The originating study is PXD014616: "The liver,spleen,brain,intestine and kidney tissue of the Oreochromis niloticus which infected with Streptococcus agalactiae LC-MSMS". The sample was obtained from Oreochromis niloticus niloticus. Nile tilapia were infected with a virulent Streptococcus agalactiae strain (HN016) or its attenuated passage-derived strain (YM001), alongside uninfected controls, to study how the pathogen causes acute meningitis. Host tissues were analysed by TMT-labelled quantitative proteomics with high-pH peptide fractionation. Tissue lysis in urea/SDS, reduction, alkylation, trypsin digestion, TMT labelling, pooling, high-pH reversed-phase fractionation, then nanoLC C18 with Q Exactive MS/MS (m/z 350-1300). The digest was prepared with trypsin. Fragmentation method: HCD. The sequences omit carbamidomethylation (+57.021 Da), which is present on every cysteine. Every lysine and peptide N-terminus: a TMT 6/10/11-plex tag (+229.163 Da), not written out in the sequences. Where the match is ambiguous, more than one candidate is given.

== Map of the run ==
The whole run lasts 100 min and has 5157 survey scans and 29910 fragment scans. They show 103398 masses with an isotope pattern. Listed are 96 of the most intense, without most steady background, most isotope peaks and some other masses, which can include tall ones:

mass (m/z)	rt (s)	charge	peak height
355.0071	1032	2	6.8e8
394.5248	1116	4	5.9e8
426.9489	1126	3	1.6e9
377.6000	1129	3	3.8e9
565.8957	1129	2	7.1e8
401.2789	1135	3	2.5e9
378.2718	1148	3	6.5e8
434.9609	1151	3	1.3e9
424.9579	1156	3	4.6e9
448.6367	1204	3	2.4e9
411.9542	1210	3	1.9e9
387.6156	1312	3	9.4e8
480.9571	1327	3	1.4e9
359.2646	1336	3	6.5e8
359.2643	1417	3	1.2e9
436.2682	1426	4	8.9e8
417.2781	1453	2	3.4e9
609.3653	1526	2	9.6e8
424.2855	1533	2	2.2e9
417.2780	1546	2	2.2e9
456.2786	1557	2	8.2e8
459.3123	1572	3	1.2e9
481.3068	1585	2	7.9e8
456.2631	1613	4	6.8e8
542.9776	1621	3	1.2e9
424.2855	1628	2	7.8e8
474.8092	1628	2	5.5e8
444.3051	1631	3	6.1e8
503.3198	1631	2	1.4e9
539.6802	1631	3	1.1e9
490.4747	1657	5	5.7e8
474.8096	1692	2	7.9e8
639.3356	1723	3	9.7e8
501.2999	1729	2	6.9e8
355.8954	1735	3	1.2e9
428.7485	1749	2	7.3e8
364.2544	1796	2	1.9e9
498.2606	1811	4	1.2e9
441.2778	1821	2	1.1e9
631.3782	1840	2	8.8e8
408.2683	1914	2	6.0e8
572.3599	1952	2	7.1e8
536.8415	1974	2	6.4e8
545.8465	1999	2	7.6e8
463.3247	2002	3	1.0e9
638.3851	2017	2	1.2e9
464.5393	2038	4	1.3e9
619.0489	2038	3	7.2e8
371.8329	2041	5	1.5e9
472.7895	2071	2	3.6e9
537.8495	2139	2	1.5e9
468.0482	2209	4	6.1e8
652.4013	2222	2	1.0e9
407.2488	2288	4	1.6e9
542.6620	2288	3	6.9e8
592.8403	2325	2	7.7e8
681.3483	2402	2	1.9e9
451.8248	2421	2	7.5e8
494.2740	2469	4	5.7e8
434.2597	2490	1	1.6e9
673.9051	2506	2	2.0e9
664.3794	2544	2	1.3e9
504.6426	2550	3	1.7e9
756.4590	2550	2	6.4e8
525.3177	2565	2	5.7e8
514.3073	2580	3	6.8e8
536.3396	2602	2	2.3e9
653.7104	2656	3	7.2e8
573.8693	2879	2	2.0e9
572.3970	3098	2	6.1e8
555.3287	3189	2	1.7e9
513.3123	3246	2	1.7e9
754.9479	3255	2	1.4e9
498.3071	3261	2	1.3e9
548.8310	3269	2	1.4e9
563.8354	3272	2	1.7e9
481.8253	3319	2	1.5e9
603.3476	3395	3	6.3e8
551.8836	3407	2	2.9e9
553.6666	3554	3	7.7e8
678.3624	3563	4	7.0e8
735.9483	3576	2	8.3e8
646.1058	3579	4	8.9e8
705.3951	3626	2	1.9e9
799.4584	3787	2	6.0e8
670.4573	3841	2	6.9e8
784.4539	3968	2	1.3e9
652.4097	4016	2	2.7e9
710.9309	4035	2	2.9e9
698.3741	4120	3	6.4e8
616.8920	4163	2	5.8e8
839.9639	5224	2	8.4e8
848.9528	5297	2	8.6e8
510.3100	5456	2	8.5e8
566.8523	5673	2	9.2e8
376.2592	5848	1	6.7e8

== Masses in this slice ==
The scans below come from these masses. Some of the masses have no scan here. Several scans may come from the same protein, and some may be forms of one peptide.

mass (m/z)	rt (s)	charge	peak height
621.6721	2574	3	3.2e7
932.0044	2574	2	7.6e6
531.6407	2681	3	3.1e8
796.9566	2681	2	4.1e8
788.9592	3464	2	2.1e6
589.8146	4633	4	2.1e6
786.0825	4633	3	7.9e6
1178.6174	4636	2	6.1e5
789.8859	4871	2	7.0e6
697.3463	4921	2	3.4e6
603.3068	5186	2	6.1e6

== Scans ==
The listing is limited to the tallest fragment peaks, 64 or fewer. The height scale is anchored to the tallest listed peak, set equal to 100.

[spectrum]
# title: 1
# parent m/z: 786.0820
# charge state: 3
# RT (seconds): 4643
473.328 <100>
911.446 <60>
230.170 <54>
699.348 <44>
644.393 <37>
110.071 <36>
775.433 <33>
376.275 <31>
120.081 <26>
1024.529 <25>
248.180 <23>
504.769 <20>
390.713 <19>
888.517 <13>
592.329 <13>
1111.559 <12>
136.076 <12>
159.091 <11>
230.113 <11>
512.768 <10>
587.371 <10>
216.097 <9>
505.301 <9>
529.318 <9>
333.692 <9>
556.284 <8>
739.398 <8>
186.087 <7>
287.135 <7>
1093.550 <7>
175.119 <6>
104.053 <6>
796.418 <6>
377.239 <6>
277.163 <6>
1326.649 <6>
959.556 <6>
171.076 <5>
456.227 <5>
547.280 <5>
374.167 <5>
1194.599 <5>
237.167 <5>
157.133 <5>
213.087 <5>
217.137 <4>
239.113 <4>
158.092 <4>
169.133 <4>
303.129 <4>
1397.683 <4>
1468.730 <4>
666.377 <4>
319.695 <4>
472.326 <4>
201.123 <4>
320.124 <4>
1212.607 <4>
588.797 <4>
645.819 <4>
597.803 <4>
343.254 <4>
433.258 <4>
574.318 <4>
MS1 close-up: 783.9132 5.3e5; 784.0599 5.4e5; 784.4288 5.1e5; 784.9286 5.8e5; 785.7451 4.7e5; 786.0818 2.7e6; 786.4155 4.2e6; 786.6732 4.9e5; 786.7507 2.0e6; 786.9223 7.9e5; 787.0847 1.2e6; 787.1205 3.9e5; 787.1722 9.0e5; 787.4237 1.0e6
Matched peaks: 376.275 = y1 +K, 473.328 = y2 +P, 237.167 = y2²⁺, 587.371 = y3 +N, 644.393 = y4 +G, 775.433 = y5 +M, 888.517 = y6 +I, 959.556 = y7 +A, 377.239 = b1 +F, 505.301 = b2 +Q, 592.329 = b3 +S, 739.398 = b4 +F, 796.418 = b5 +G, 911.446 = b6 +D, 1024.529 = b7 +L, 1111.559 = b8 +S, 1212.607 = b9 +T, 1326.649 = b10 +N, 1397.683 = b11 +A, 1468.730 = b12 +A, 574.318 = b3-H2O, 1093.550 = b8-H2O, 1194.599 = b9-H2O, 158.092 = int(NA-CO), 186.087 = int(NA), 201.123 = int(LS), 216.097 = int(QS), 287.135 = int(TNA), 303.129 = int(STN), 320.124 = int(FGD), 374.167 = int(STNA), 104.053 = Imm-M, 120.081 = Imm-F, 230.170 = tag ion
Interpretation: FQSFGDLSTNAAIMGNPK
Probability: 0.99

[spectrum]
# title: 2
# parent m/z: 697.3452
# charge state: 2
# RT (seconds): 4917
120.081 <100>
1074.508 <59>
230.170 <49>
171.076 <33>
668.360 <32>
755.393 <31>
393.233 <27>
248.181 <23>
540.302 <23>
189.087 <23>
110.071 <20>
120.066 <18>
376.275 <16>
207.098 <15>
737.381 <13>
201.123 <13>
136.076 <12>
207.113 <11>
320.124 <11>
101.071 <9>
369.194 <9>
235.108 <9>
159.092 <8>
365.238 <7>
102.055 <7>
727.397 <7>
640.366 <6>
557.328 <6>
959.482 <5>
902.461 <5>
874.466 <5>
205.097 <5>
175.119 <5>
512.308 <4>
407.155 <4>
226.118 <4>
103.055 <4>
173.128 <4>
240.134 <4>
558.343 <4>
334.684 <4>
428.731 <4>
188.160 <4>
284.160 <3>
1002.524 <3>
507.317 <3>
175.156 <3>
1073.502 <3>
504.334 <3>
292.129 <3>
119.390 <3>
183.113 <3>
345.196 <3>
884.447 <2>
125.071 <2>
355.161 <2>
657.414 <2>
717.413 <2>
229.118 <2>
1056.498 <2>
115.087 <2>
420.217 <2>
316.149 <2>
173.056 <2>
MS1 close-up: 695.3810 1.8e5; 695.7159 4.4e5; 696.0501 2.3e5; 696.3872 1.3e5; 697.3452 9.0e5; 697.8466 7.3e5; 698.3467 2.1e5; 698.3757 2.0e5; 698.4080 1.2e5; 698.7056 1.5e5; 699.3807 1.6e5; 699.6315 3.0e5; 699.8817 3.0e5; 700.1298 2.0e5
Matched peaks: 120.066 = y1 +T, 207.098 = y2 +S, 393.233 = b1 +Y, 540.302 = b2 +F, 668.360 = b3 +Q, 755.393 = b4 +S, 902.461 = b5 +F, 959.482 = b6 +G, 1074.508 = b7 +D, 102.055 = y1-H2O, 189.087 = y2-H2O, 737.381 = b4-H2O, 884.447 = b5-H2O, 1056.498 = b7-H2O, 365.238 = a1, 512.308 = a2, 640.366 = a3, 727.397 = a4, 874.466 = a5, 173.056 = int(GD), 173.128 = int(LS-CO), 183.113 = int(LS-H2O), 201.123 = int(LS), 205.097 = int(FG), 207.113 = int(SF-CO), 229.118 = int(DL), 235.108 = int(SF), 292.129 = int(SFG), 316.149 = int(DLS), 320.124 = int(FGD), 407.155 = int(SFGD), 101.071 = Imm-Q, 120.081 = Imm-F, 136.076 = Imm-Y, 230.170 = tag ion
Interpretation: YFQSFGDLST
Probability: 0.99

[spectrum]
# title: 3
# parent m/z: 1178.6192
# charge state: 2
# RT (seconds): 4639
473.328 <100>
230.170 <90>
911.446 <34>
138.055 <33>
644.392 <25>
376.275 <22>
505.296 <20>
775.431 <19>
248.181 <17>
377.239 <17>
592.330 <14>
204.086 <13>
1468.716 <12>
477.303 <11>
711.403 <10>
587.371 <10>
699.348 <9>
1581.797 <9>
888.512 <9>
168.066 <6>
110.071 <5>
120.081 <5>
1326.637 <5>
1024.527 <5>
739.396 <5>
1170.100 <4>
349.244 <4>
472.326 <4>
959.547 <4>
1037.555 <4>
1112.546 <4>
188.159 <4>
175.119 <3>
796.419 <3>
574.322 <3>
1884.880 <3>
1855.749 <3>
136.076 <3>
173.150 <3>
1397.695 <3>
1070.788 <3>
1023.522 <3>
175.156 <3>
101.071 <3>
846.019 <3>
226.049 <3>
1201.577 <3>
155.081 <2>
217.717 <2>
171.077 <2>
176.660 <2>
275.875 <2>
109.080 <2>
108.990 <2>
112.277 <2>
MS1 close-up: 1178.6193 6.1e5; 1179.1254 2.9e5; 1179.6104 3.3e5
The same neutral mass as scan 1, in a different charge state and at about the same time. Shared peaks include scan 1's b12, y1, y2, y3, y4, y5, y6 and y7.
Matched peaks: 376.275 = y1 +K, 473.328 = y2 +P, 587.371 = y3 +N, 644.392 = y4 +G, 775.431 = y5 +M, 888.512 = y6 +I, 959.547 = y7 +A, 377.239 = b1 +F, 505.296 = b2 +Q, 592.330 = b3 +S, 739.396 = b4 +F, 796.419 = b5 +G, 911.446 = b6 +D, 1024.527 = b7 +L, 1326.637 = b10 +STN, 1397.695 = b11 +A, 1468.716 = b12 +A, 1581.797 = b13 +I, 574.322 = b3-H2O, 349.244 = a1, 477.303 = a2, 711.403 = a4, 1170.100 = prec-NH3²⁺, 101.071 = Imm-Q, 120.081 = Imm-F, 230.170 = tag ion
Interpretation: FQSFGDLSTNAAIMGNPK
Probability: 0.99

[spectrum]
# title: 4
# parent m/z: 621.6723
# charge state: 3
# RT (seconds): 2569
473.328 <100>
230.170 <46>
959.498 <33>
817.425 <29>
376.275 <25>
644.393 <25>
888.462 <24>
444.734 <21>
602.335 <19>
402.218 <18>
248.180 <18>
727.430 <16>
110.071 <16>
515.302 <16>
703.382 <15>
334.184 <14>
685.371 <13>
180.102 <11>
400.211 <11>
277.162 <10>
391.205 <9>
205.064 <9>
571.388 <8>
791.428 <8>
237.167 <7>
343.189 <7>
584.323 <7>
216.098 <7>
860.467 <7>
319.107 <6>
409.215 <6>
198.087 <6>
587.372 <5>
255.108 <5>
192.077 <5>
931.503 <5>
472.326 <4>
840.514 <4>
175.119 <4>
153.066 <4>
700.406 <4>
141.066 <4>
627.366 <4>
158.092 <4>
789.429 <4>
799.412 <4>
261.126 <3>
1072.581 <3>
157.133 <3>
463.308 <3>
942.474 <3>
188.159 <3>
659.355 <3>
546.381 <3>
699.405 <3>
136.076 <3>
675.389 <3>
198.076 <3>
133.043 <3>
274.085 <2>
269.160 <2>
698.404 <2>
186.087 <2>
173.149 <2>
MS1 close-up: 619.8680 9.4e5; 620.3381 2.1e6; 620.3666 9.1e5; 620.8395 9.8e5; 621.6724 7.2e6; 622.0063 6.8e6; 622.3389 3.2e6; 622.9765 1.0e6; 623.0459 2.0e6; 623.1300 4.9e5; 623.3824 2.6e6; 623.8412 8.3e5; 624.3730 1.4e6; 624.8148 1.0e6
Compared with scan 3, the neutral mass is about 493.23 Da lighter. The peaks in common include scan 3's y1, y2, y3 and y4.
Matched peaks: 376.275 = y1 +K, 473.328 = y2 +P, 237.167 = y2²⁺, 587.372 = y3 +N, 644.393 = y4 +G, 791.428 = y5 +M(+15.99), 402.218 = b2 +GD, 515.302 = b3 +L, 602.335 = b4 +S, 703.382 = b5 +T, 817.425 = b6 +N, 888.462 = b7 +A, 959.498 = b8 +A, 1072.581 = b9 +I, 627.366 = y4-NH3, 727.430 = y5-CH4SO, 840.514 = y6-CH4SO, 584.323 = b4-H2O, 685.371 = b5-H2O, 799.412 = b6-H2O, 942.474 = b8-NH3, 675.389 = a5, 789.429 = a6, 860.467 = a7, 931.503 = a8, 158.092 = int(NA-CO), 186.087 = int(NA), 198.087 = int(TN-H2O), 205.064 = int(M(+15.99)G), 216.098 = int(TN), 261.126 = int(IM(+15.99)), 319.107 = int(M(+15.99)GN), 230.170 = tag ion
Interpretation: GDLSTNAAIM(+15.99)GNPK
Probability: 0.99

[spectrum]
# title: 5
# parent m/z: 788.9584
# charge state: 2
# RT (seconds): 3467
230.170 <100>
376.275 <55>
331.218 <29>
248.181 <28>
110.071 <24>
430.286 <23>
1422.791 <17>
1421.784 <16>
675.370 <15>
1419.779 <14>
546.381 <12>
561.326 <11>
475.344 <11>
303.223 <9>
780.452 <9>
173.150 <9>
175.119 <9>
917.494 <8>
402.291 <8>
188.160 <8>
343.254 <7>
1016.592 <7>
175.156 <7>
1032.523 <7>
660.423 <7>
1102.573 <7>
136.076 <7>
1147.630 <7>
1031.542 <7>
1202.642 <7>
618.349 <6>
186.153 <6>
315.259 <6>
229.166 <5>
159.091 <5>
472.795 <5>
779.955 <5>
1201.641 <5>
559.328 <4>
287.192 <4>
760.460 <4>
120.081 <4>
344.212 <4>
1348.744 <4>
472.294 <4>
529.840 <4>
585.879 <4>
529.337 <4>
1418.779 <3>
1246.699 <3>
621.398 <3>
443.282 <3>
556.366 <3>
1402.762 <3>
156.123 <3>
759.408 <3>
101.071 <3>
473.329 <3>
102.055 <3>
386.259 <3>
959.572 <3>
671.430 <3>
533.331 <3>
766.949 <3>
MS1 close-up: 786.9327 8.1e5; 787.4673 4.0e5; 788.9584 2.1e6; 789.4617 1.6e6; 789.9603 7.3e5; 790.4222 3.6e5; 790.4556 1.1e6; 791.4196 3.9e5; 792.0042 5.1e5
Matched peaks: 376.275 = y1 +K, 475.344 = y2 +V, 546.381 = y3 +A, 660.423 = y4 +N, 959.572 = y7 +GLE, 1016.592 = y8 +G, 1147.630 = y9 +M, 1246.699 = y10 +V, 331.218 = b1 +T, 430.286 = b2 +V, 561.326 = b3 +M, 618.349 = b4 +G, 675.370 = b5 +G, 917.494 = b7 +LE, 1031.542 = b8 +N, 1102.573 = b9 +A, 1201.641 = b10 +V, 303.223 = a1, 402.291 = a2, 533.331 = a3, 779.955 = prec-H2O²⁺, 780.452 = prec-NH3²⁺, 102.055 = Imm-E, 230.170 = tag ion, 1202.642 = b10 isotope
Interpretation: TVMGGLENAVK
Probability: 0.99

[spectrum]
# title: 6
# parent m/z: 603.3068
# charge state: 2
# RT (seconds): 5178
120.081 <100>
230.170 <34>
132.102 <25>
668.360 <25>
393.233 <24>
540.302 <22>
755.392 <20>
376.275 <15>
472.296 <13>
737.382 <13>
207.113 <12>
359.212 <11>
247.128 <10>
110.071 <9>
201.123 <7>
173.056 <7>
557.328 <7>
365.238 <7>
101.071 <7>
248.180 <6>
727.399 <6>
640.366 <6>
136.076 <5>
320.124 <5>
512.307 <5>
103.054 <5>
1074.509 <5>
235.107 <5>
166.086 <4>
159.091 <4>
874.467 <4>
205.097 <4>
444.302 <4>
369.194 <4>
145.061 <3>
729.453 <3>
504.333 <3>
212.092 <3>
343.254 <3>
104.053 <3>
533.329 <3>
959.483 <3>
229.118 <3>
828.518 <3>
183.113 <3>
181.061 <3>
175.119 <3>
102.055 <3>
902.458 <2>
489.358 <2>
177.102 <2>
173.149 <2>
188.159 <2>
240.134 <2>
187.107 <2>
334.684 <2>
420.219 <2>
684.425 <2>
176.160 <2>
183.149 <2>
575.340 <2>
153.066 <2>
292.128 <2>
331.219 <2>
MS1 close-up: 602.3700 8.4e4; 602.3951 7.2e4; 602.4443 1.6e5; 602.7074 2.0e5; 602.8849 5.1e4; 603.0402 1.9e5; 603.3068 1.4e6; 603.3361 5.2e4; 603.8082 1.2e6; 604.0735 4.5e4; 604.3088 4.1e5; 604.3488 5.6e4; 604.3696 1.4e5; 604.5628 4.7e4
Against scan 2, the neutral mass is about 188.08 Da lighter. Shared peaks include that scan's b1, b2, b3, b4, b5, b6 and b7.
Matched peaks: 132.102 = y1 +L, 247.128 = y2 +D, 393.233 = b1 +Y, 540.302 = b2 +F, 668.360 = b3 +Q, 755.392 = b4 +S, 902.458 = b5 +F, 959.483 = b6 +G, 1074.509 = b7 +D, 229.118 = y2-H2O, 737.382 = b4-H2O, 365.238 = a1, 512.307 = a2, 640.366 = a3, 727.399 = a4, 874.467 = a5, 145.061 = int(GD-CO), 173.056 = int(GD), 177.102 = int(FG-CO), 205.097 = int(FG), 207.113 = int(SF-CO), 235.107 = int(SF), 292.128 = int(SFG), 320.124 = int(FGD), 101.071 = Imm-Q, 120.081 = Imm-F, 136.076 = Imm-Y, 230.170 = tag ion
Interpretation: YFQSFGDL
Probability: 0.99

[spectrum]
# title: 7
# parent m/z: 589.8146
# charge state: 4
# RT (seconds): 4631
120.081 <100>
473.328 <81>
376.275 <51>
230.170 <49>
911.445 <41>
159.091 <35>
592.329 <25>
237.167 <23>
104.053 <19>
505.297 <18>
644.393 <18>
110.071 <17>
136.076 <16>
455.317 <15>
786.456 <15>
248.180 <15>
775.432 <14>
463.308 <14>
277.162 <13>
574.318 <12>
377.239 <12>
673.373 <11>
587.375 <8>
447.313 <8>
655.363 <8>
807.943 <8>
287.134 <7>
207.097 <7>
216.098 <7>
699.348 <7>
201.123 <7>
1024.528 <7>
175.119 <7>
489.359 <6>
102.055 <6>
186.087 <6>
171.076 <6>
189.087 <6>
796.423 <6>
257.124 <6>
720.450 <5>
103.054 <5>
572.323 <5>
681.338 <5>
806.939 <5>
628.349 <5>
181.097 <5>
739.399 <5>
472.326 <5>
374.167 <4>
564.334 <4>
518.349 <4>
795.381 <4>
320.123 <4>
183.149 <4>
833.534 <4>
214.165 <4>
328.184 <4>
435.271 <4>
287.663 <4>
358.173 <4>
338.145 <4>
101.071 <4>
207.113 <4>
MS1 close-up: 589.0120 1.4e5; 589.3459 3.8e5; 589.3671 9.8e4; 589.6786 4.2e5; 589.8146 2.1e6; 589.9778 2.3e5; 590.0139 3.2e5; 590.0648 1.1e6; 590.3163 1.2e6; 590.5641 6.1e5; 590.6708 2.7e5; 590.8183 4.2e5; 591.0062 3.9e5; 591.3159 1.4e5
Same neutral mass as scan 1, at another charge and at about the same time. The peaks in common include that scan's b6, b7, y1, y2, y2²⁺, y3, y4 and y5.
Matched peaks: 376.275 = y1 +K, 473.328 = y2 +P, 237.167 = y2²⁺, 587.375 = y3 +N, 644.393 = y4 +G, 775.432 = y5 +M, 377.239 = b1 +F, 505.297 = b2 +Q, 592.329 = b3 +S, 739.399 = b4 +F, 796.423 = b5 +G, 911.445 = b6 +D, 1024.528 = b7 +L, 455.317 = y2-H2O, 574.318 = b3-H2O, 564.334 = a3, 171.076 = int(ST-H2O), 186.087 = int(NA), 189.087 = int(ST), 201.123 = int(LS), 216.098 = int(QS), 257.124 = int(NAA), 287.134 = int(TNA), 320.123 = int(FGD), 358.173 = int(TNAA), 374.167 = int(STNA), 101.071 = Imm-Q, 104.053 = Imm-M, 120.081 = Imm-F, 230.170 = tag ion
Interpretation: FQSFGDLSTNAAIMGNPK
Probability: 0.99

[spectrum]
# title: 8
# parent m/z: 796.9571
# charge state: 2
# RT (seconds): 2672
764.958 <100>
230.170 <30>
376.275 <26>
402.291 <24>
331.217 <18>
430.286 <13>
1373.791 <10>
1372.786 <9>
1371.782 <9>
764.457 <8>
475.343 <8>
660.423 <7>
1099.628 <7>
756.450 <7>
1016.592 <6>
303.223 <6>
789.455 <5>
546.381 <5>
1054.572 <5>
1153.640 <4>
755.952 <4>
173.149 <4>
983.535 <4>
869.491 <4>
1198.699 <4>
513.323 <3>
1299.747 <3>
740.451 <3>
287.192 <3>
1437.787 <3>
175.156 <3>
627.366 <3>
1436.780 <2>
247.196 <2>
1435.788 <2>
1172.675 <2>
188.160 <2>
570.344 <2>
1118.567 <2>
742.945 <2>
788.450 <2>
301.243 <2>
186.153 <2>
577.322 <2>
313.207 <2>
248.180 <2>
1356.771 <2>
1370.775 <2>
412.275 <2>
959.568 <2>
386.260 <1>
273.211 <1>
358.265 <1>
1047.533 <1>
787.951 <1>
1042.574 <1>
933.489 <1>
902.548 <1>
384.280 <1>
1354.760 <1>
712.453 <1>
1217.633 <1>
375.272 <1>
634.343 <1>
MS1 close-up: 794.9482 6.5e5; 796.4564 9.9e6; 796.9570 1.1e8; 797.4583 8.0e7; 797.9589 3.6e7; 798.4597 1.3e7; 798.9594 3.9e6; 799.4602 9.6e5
Compared with scan 5, this peptide measures about 16.00 Da heavier. Recurring here: that scan's b1, b2, y1, y2, y3, y4, y7 and y8. Moved by the same mass: scan 5's b3 to 577.322, b4 to 634.343, b7 to 933.489, b8 to 1047.533, b9 to 1118.567.
Matched peaks: 376.275 = y1 +K, 475.343 = y2 +V, 546.381 = y3 +A, 660.423 = y4 +N, 902.548 = y6 +LE, 959.568 = y7 +G, 1016.592 = y8 +G, 331.217 = b1 +T, 430.286 = b2 +V, 577.322 = b3 +M(+15.99), 634.343 = b4 +G, 933.489 = b7 +GLE, 1047.533 = b8 +N, 1118.567 = b9 +A, 1217.633 = b10 +V, 358.265 = y1-H2O, 1099.628 = y9-CH4SO, 1198.699 = y10-CH4SO, 412.275 = b2-H2O, 513.323 = b3-CH4SO, 570.344 = b4-CH4SO, 627.366 = b5-CH4SO, 740.451 = b6-CH4SO, 869.491 = b7-CH4SO, 983.535 = b8-CH4SO, 1054.572 = b9-CH4SO, 1153.640 = b10-CH4SO, 303.223 = a1, 402.291 = a2, 764.958 = prec-CH4SO²⁺, 787.951 = prec-H2O²⁺, 788.450 = prec-NH3²⁺, 230.170 = tag ion
Interpretation: TVM(+15.99)GGLENAVK
Probability: 0.99

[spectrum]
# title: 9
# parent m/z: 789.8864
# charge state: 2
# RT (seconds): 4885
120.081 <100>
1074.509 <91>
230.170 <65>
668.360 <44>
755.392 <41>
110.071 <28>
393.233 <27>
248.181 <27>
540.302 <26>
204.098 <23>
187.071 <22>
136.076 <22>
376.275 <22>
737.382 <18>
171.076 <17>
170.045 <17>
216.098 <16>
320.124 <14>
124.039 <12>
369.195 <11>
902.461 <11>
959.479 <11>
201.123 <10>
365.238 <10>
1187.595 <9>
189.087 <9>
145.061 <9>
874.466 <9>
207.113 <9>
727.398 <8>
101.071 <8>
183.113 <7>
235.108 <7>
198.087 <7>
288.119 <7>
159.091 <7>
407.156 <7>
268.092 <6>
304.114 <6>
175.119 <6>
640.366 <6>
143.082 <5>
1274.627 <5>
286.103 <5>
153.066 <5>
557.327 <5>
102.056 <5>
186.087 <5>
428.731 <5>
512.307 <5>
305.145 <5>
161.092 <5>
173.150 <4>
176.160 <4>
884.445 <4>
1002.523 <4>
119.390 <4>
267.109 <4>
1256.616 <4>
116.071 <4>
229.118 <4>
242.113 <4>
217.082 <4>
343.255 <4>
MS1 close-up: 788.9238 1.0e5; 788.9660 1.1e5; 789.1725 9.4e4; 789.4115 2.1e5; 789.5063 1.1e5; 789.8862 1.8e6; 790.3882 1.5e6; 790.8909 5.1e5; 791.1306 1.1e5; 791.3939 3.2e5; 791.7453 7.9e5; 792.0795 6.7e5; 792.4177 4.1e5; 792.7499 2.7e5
Relative to scan 2, the neutral mass is about 185.08 Da heavier. Shared peaks include that scan's b1, b2, b3, b4, b5, b6 and b7. Shifted by that mass: scan 2's y1 to 305.145 (y3 here).
Matched peaks: 204.098 = y2 +NA, 305.145 = y3 +T, 393.233 = b1 +Y, 540.302 = b2 +F, 668.360 = b3 +Q, 755.392 = b4 +S, 902.461 = b5 +F, 959.479 = b6 +G, 1074.509 = b7 +D, 1187.595 = b8 +L, 1274.627 = b9 +S, 186.087 = y2-H2O, 187.071 = y2-NH3, 288.119 = y3-NH3, 737.382 = b4-H2O, 884.445 = b5-H2O, 1256.616 = b9-H2O, 365.238 = a1, 512.307 = a2, 640.366 = a3, 727.398 = a4, 874.466 = a5, 161.092 = int(ST-CO), 171.076 = int(ST-H2O), 183.113 = int(LS-H2O), 189.087 = int(ST), 198.087 = int(QS-H2O), 201.123 = int(LS), 207.113 = int(SF-CO), 216.098 = int(QS), 229.118 = int(DL), 235.108 = int(SF), 320.124 = int(FGD), 407.156 = int(SFGD), 101.071 = Imm-Q, 120.081 = Imm-F, 136.076 = Imm-Y, 230.170 = tag ion
Interpretation: YFQSFGDLSTNA
Probability: 0.99

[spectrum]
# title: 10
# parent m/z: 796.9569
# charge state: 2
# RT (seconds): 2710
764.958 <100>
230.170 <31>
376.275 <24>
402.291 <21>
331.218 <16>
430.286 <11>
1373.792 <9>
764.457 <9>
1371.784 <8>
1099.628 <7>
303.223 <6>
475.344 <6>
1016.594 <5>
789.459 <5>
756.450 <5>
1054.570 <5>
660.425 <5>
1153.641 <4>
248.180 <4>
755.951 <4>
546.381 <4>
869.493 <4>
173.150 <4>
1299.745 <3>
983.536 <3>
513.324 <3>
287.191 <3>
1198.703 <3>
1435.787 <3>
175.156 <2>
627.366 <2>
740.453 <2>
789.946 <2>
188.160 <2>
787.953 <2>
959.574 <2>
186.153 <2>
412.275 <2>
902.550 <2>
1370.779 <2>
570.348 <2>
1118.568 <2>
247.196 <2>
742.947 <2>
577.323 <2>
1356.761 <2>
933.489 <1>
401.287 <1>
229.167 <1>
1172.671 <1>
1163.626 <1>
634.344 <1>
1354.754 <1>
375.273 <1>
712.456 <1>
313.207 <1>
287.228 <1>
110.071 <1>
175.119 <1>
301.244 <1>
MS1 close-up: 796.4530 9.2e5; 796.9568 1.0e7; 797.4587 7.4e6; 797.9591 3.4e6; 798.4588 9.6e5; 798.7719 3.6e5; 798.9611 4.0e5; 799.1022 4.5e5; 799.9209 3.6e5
Same precursor as scan 8. Recurring here: scan 8's b9, y1, y2, y3, y4, y6, y7 and y8.
Matched peaks: 376.275 = y1 +K, 475.344 = y2 +V, 546.381 = y3 +A, 660.425 = y4 +N, 789.459 = y5 +E, 902.550 = y6 +L, 959.574 = y7 +G, 1016.594 = y8 +G, 1163.626 = y9 +M(+15.99), 331.218 = b1 +T, 430.286 = b2 +V, 577.323 = b3 +M(+15.99), 634.344 = b4 +G, 933.489 = b7 +GLE, 1118.568 = b9 +NA, 1099.628 = y9-CH4SO, 1198.703 = y10-CH4SO, 412.275 = b2-H2O, 513.324 = b3-CH4SO, 570.348 = b4-CH4SO, 627.366 = b5-CH4SO, 740.453 = b6-CH4SO, 869.493 = b7-CH4SO, 983.536 = b8-CH4SO, 1054.570 = b9-CH4SO, 1153.641 = b10-CH4SO, 303.223 = a1, 402.291 = a2, 764.958 = prec-CH4SO²⁺, 787.953 = prec-H2O²⁺, 230.170 = tag ion
Interpretation: TVM(+15.99)GGLENAVK
Probability: 0.99

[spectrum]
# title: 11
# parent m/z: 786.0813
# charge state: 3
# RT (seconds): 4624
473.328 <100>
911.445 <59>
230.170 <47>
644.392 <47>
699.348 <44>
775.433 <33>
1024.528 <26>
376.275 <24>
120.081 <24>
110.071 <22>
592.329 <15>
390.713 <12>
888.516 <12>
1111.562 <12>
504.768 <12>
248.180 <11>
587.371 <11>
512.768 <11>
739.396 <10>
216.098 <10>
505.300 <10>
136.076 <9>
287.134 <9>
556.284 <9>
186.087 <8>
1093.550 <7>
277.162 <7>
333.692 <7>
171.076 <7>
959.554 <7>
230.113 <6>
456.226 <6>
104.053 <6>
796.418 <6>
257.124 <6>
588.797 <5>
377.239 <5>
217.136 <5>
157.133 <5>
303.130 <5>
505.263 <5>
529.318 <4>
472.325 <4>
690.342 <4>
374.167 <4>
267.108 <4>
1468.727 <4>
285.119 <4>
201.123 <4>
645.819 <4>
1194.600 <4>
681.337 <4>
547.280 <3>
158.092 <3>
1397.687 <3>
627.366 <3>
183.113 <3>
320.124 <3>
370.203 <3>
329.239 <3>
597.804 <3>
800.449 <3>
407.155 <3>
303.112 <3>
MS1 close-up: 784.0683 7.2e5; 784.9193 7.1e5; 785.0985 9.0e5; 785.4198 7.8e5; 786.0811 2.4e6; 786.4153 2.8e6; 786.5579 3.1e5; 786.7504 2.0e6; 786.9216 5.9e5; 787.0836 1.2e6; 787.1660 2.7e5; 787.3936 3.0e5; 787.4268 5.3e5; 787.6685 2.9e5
Same neutral mass as scan 3, in a different charge state and at about the same time. Recurring here: that scan's b12, y1, y2, y3, y4, y5, y6 and y7.
Matched peaks: 376.275 = y1 +K, 473.328 = y2 +P, 587.371 = y3 +N, 644.392 = y4 +G, 775.433 = y5 +M, 888.516 = y6 +I, 959.554 = y7 +A, 377.239 = b1 +F, 505.300 = b2 +Q, 592.329 = b3 +S, 739.396 = b4 +F, 796.418 = b5 +G, 911.445 = b6 +D, 1024.528 = b7 +L, 1111.562 = b8 +S, 1397.687 = b11 +TNA, 1468.727 = b12 +A, 627.366 = y4-NH3, 1093.550 = b8-H2O, 1194.600 = b9-H2O, 158.092 = int(NA-CO), 183.113 = int(LS-H2O), 186.087 = int(NA), 201.123 = int(LS), 216.098 = int(QS), 257.124 = int(NAA), 285.119 = int(STN-H2O), 287.134 = int(TNA), 303.112 = int(MGN), 303.130 = int(STN), 320.124 = int(FGD), 374.167 = int(STNA), 407.155 = int(SFGD), 104.053 = Imm-M, 120.081 = Imm-F, 230.170 = tag ion
Interpretation: FQSFGDLSTNAAIMGNPK
Probability: 0.99

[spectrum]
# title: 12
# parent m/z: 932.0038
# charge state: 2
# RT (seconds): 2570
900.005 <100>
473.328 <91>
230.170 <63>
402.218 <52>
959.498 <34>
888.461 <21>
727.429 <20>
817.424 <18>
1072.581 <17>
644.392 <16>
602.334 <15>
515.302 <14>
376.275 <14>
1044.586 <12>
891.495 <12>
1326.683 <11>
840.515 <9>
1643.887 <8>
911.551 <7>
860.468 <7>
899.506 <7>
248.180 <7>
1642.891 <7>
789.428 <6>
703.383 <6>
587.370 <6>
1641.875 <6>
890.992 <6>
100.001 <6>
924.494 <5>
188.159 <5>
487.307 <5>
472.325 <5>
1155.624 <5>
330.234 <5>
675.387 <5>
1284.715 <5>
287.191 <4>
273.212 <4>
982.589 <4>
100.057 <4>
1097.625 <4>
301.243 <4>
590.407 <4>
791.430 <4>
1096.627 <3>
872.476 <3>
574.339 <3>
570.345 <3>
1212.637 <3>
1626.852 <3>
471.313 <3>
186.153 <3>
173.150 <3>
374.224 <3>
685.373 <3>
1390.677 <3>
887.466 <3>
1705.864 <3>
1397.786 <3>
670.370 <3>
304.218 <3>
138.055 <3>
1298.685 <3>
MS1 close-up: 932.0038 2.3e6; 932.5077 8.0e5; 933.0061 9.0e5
Same neutral mass as scan 4, in a different charge state and at about the same time. The peaks in common include that scan's b7, b8, b9, y1, y2, y3, y4 and y5.
Matched peaks: 376.275 = y1 +K, 473.328 = y2 +P, 587.370 = y3 +N, 644.392 = y4 +G, 791.430 = y5 +M(+15.99), 287.191 = b1 +G, 402.218 = b2 +D, 515.302 = b3 +L, 602.334 = b4 +S, 703.383 = b5 +T, 817.424 = b6 +N, 888.461 = b7 +A, 959.498 = b8 +A, 1072.581 = b9 +I, 1390.677 = b12 +M(+15.99)GN, 570.345 = y3-NH3, 727.429 = y5-CH4SO, 840.515 = y6-CH4SO, 911.551 = y7-CH4SO, 982.589 = y8-CH4SO, 1096.627 = y9-CH4SO, 1284.715 = y11-CH4SO, 1397.786 = y12-CH4SO, 685.373 = b5-H2O, 1155.624 = b10-CH4SO, 1212.637 = b11-CH4SO, 1326.683 = b12-CH4SO, 374.224 = a2, 487.307 = a3, 574.339 = a4, 675.387 = a5, 789.428 = a6, 860.468 = a7, 1044.586 = a9, 900.005 = prec-CH4SO²⁺, 230.170 = tag ion, 1097.625 = y9-CH4SO isotope
Interpretation: GDLSTNAAIM(+15.99)GNPK
Probability: 0.99

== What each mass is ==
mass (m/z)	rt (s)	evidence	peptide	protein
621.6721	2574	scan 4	GDLSTNAAIM(+15.99)GNPK	HBE1 (or a close relative)
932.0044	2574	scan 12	GDLSTNAAIM(+15.99)GNPK	HBE1 (or a close relative)
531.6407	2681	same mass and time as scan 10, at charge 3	TVM(+15.99)GGLENAVK	HBE1 (or a close relative)
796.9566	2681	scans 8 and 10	TVM(+15.99)GGLENAVK	HBE1 (or a close relative)
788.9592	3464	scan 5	TVMGGLENAVK	HBE1 (or a close relative)
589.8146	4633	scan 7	FQSFGDLSTNAAIMGNPK	HBE1 (or a close relative)
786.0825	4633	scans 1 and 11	FQSFGDLSTNAAIMGNPK	HBE1 (or a close relative)
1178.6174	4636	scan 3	FQSFGDLSTNAAIMGNPK	HBE1 (or a close relative)
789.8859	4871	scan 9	YFQSFGDLSTNA	HBE1 (or a close relative)
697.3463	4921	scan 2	YFQSFGDLST	HBE1 (or a close relative)
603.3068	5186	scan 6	YFQSFGDL	HBE1 (or a close relative)

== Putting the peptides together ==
- Scans 1, 2, 3, 4, 5, 6, 7, 8, 9, 10, 11 and 12: 6 peptides of Hemoglobin subunit epsilon 1 (HBE1, A0A669DNM1). These scans cover residues 42-60 and 67-77 of its 148 residues.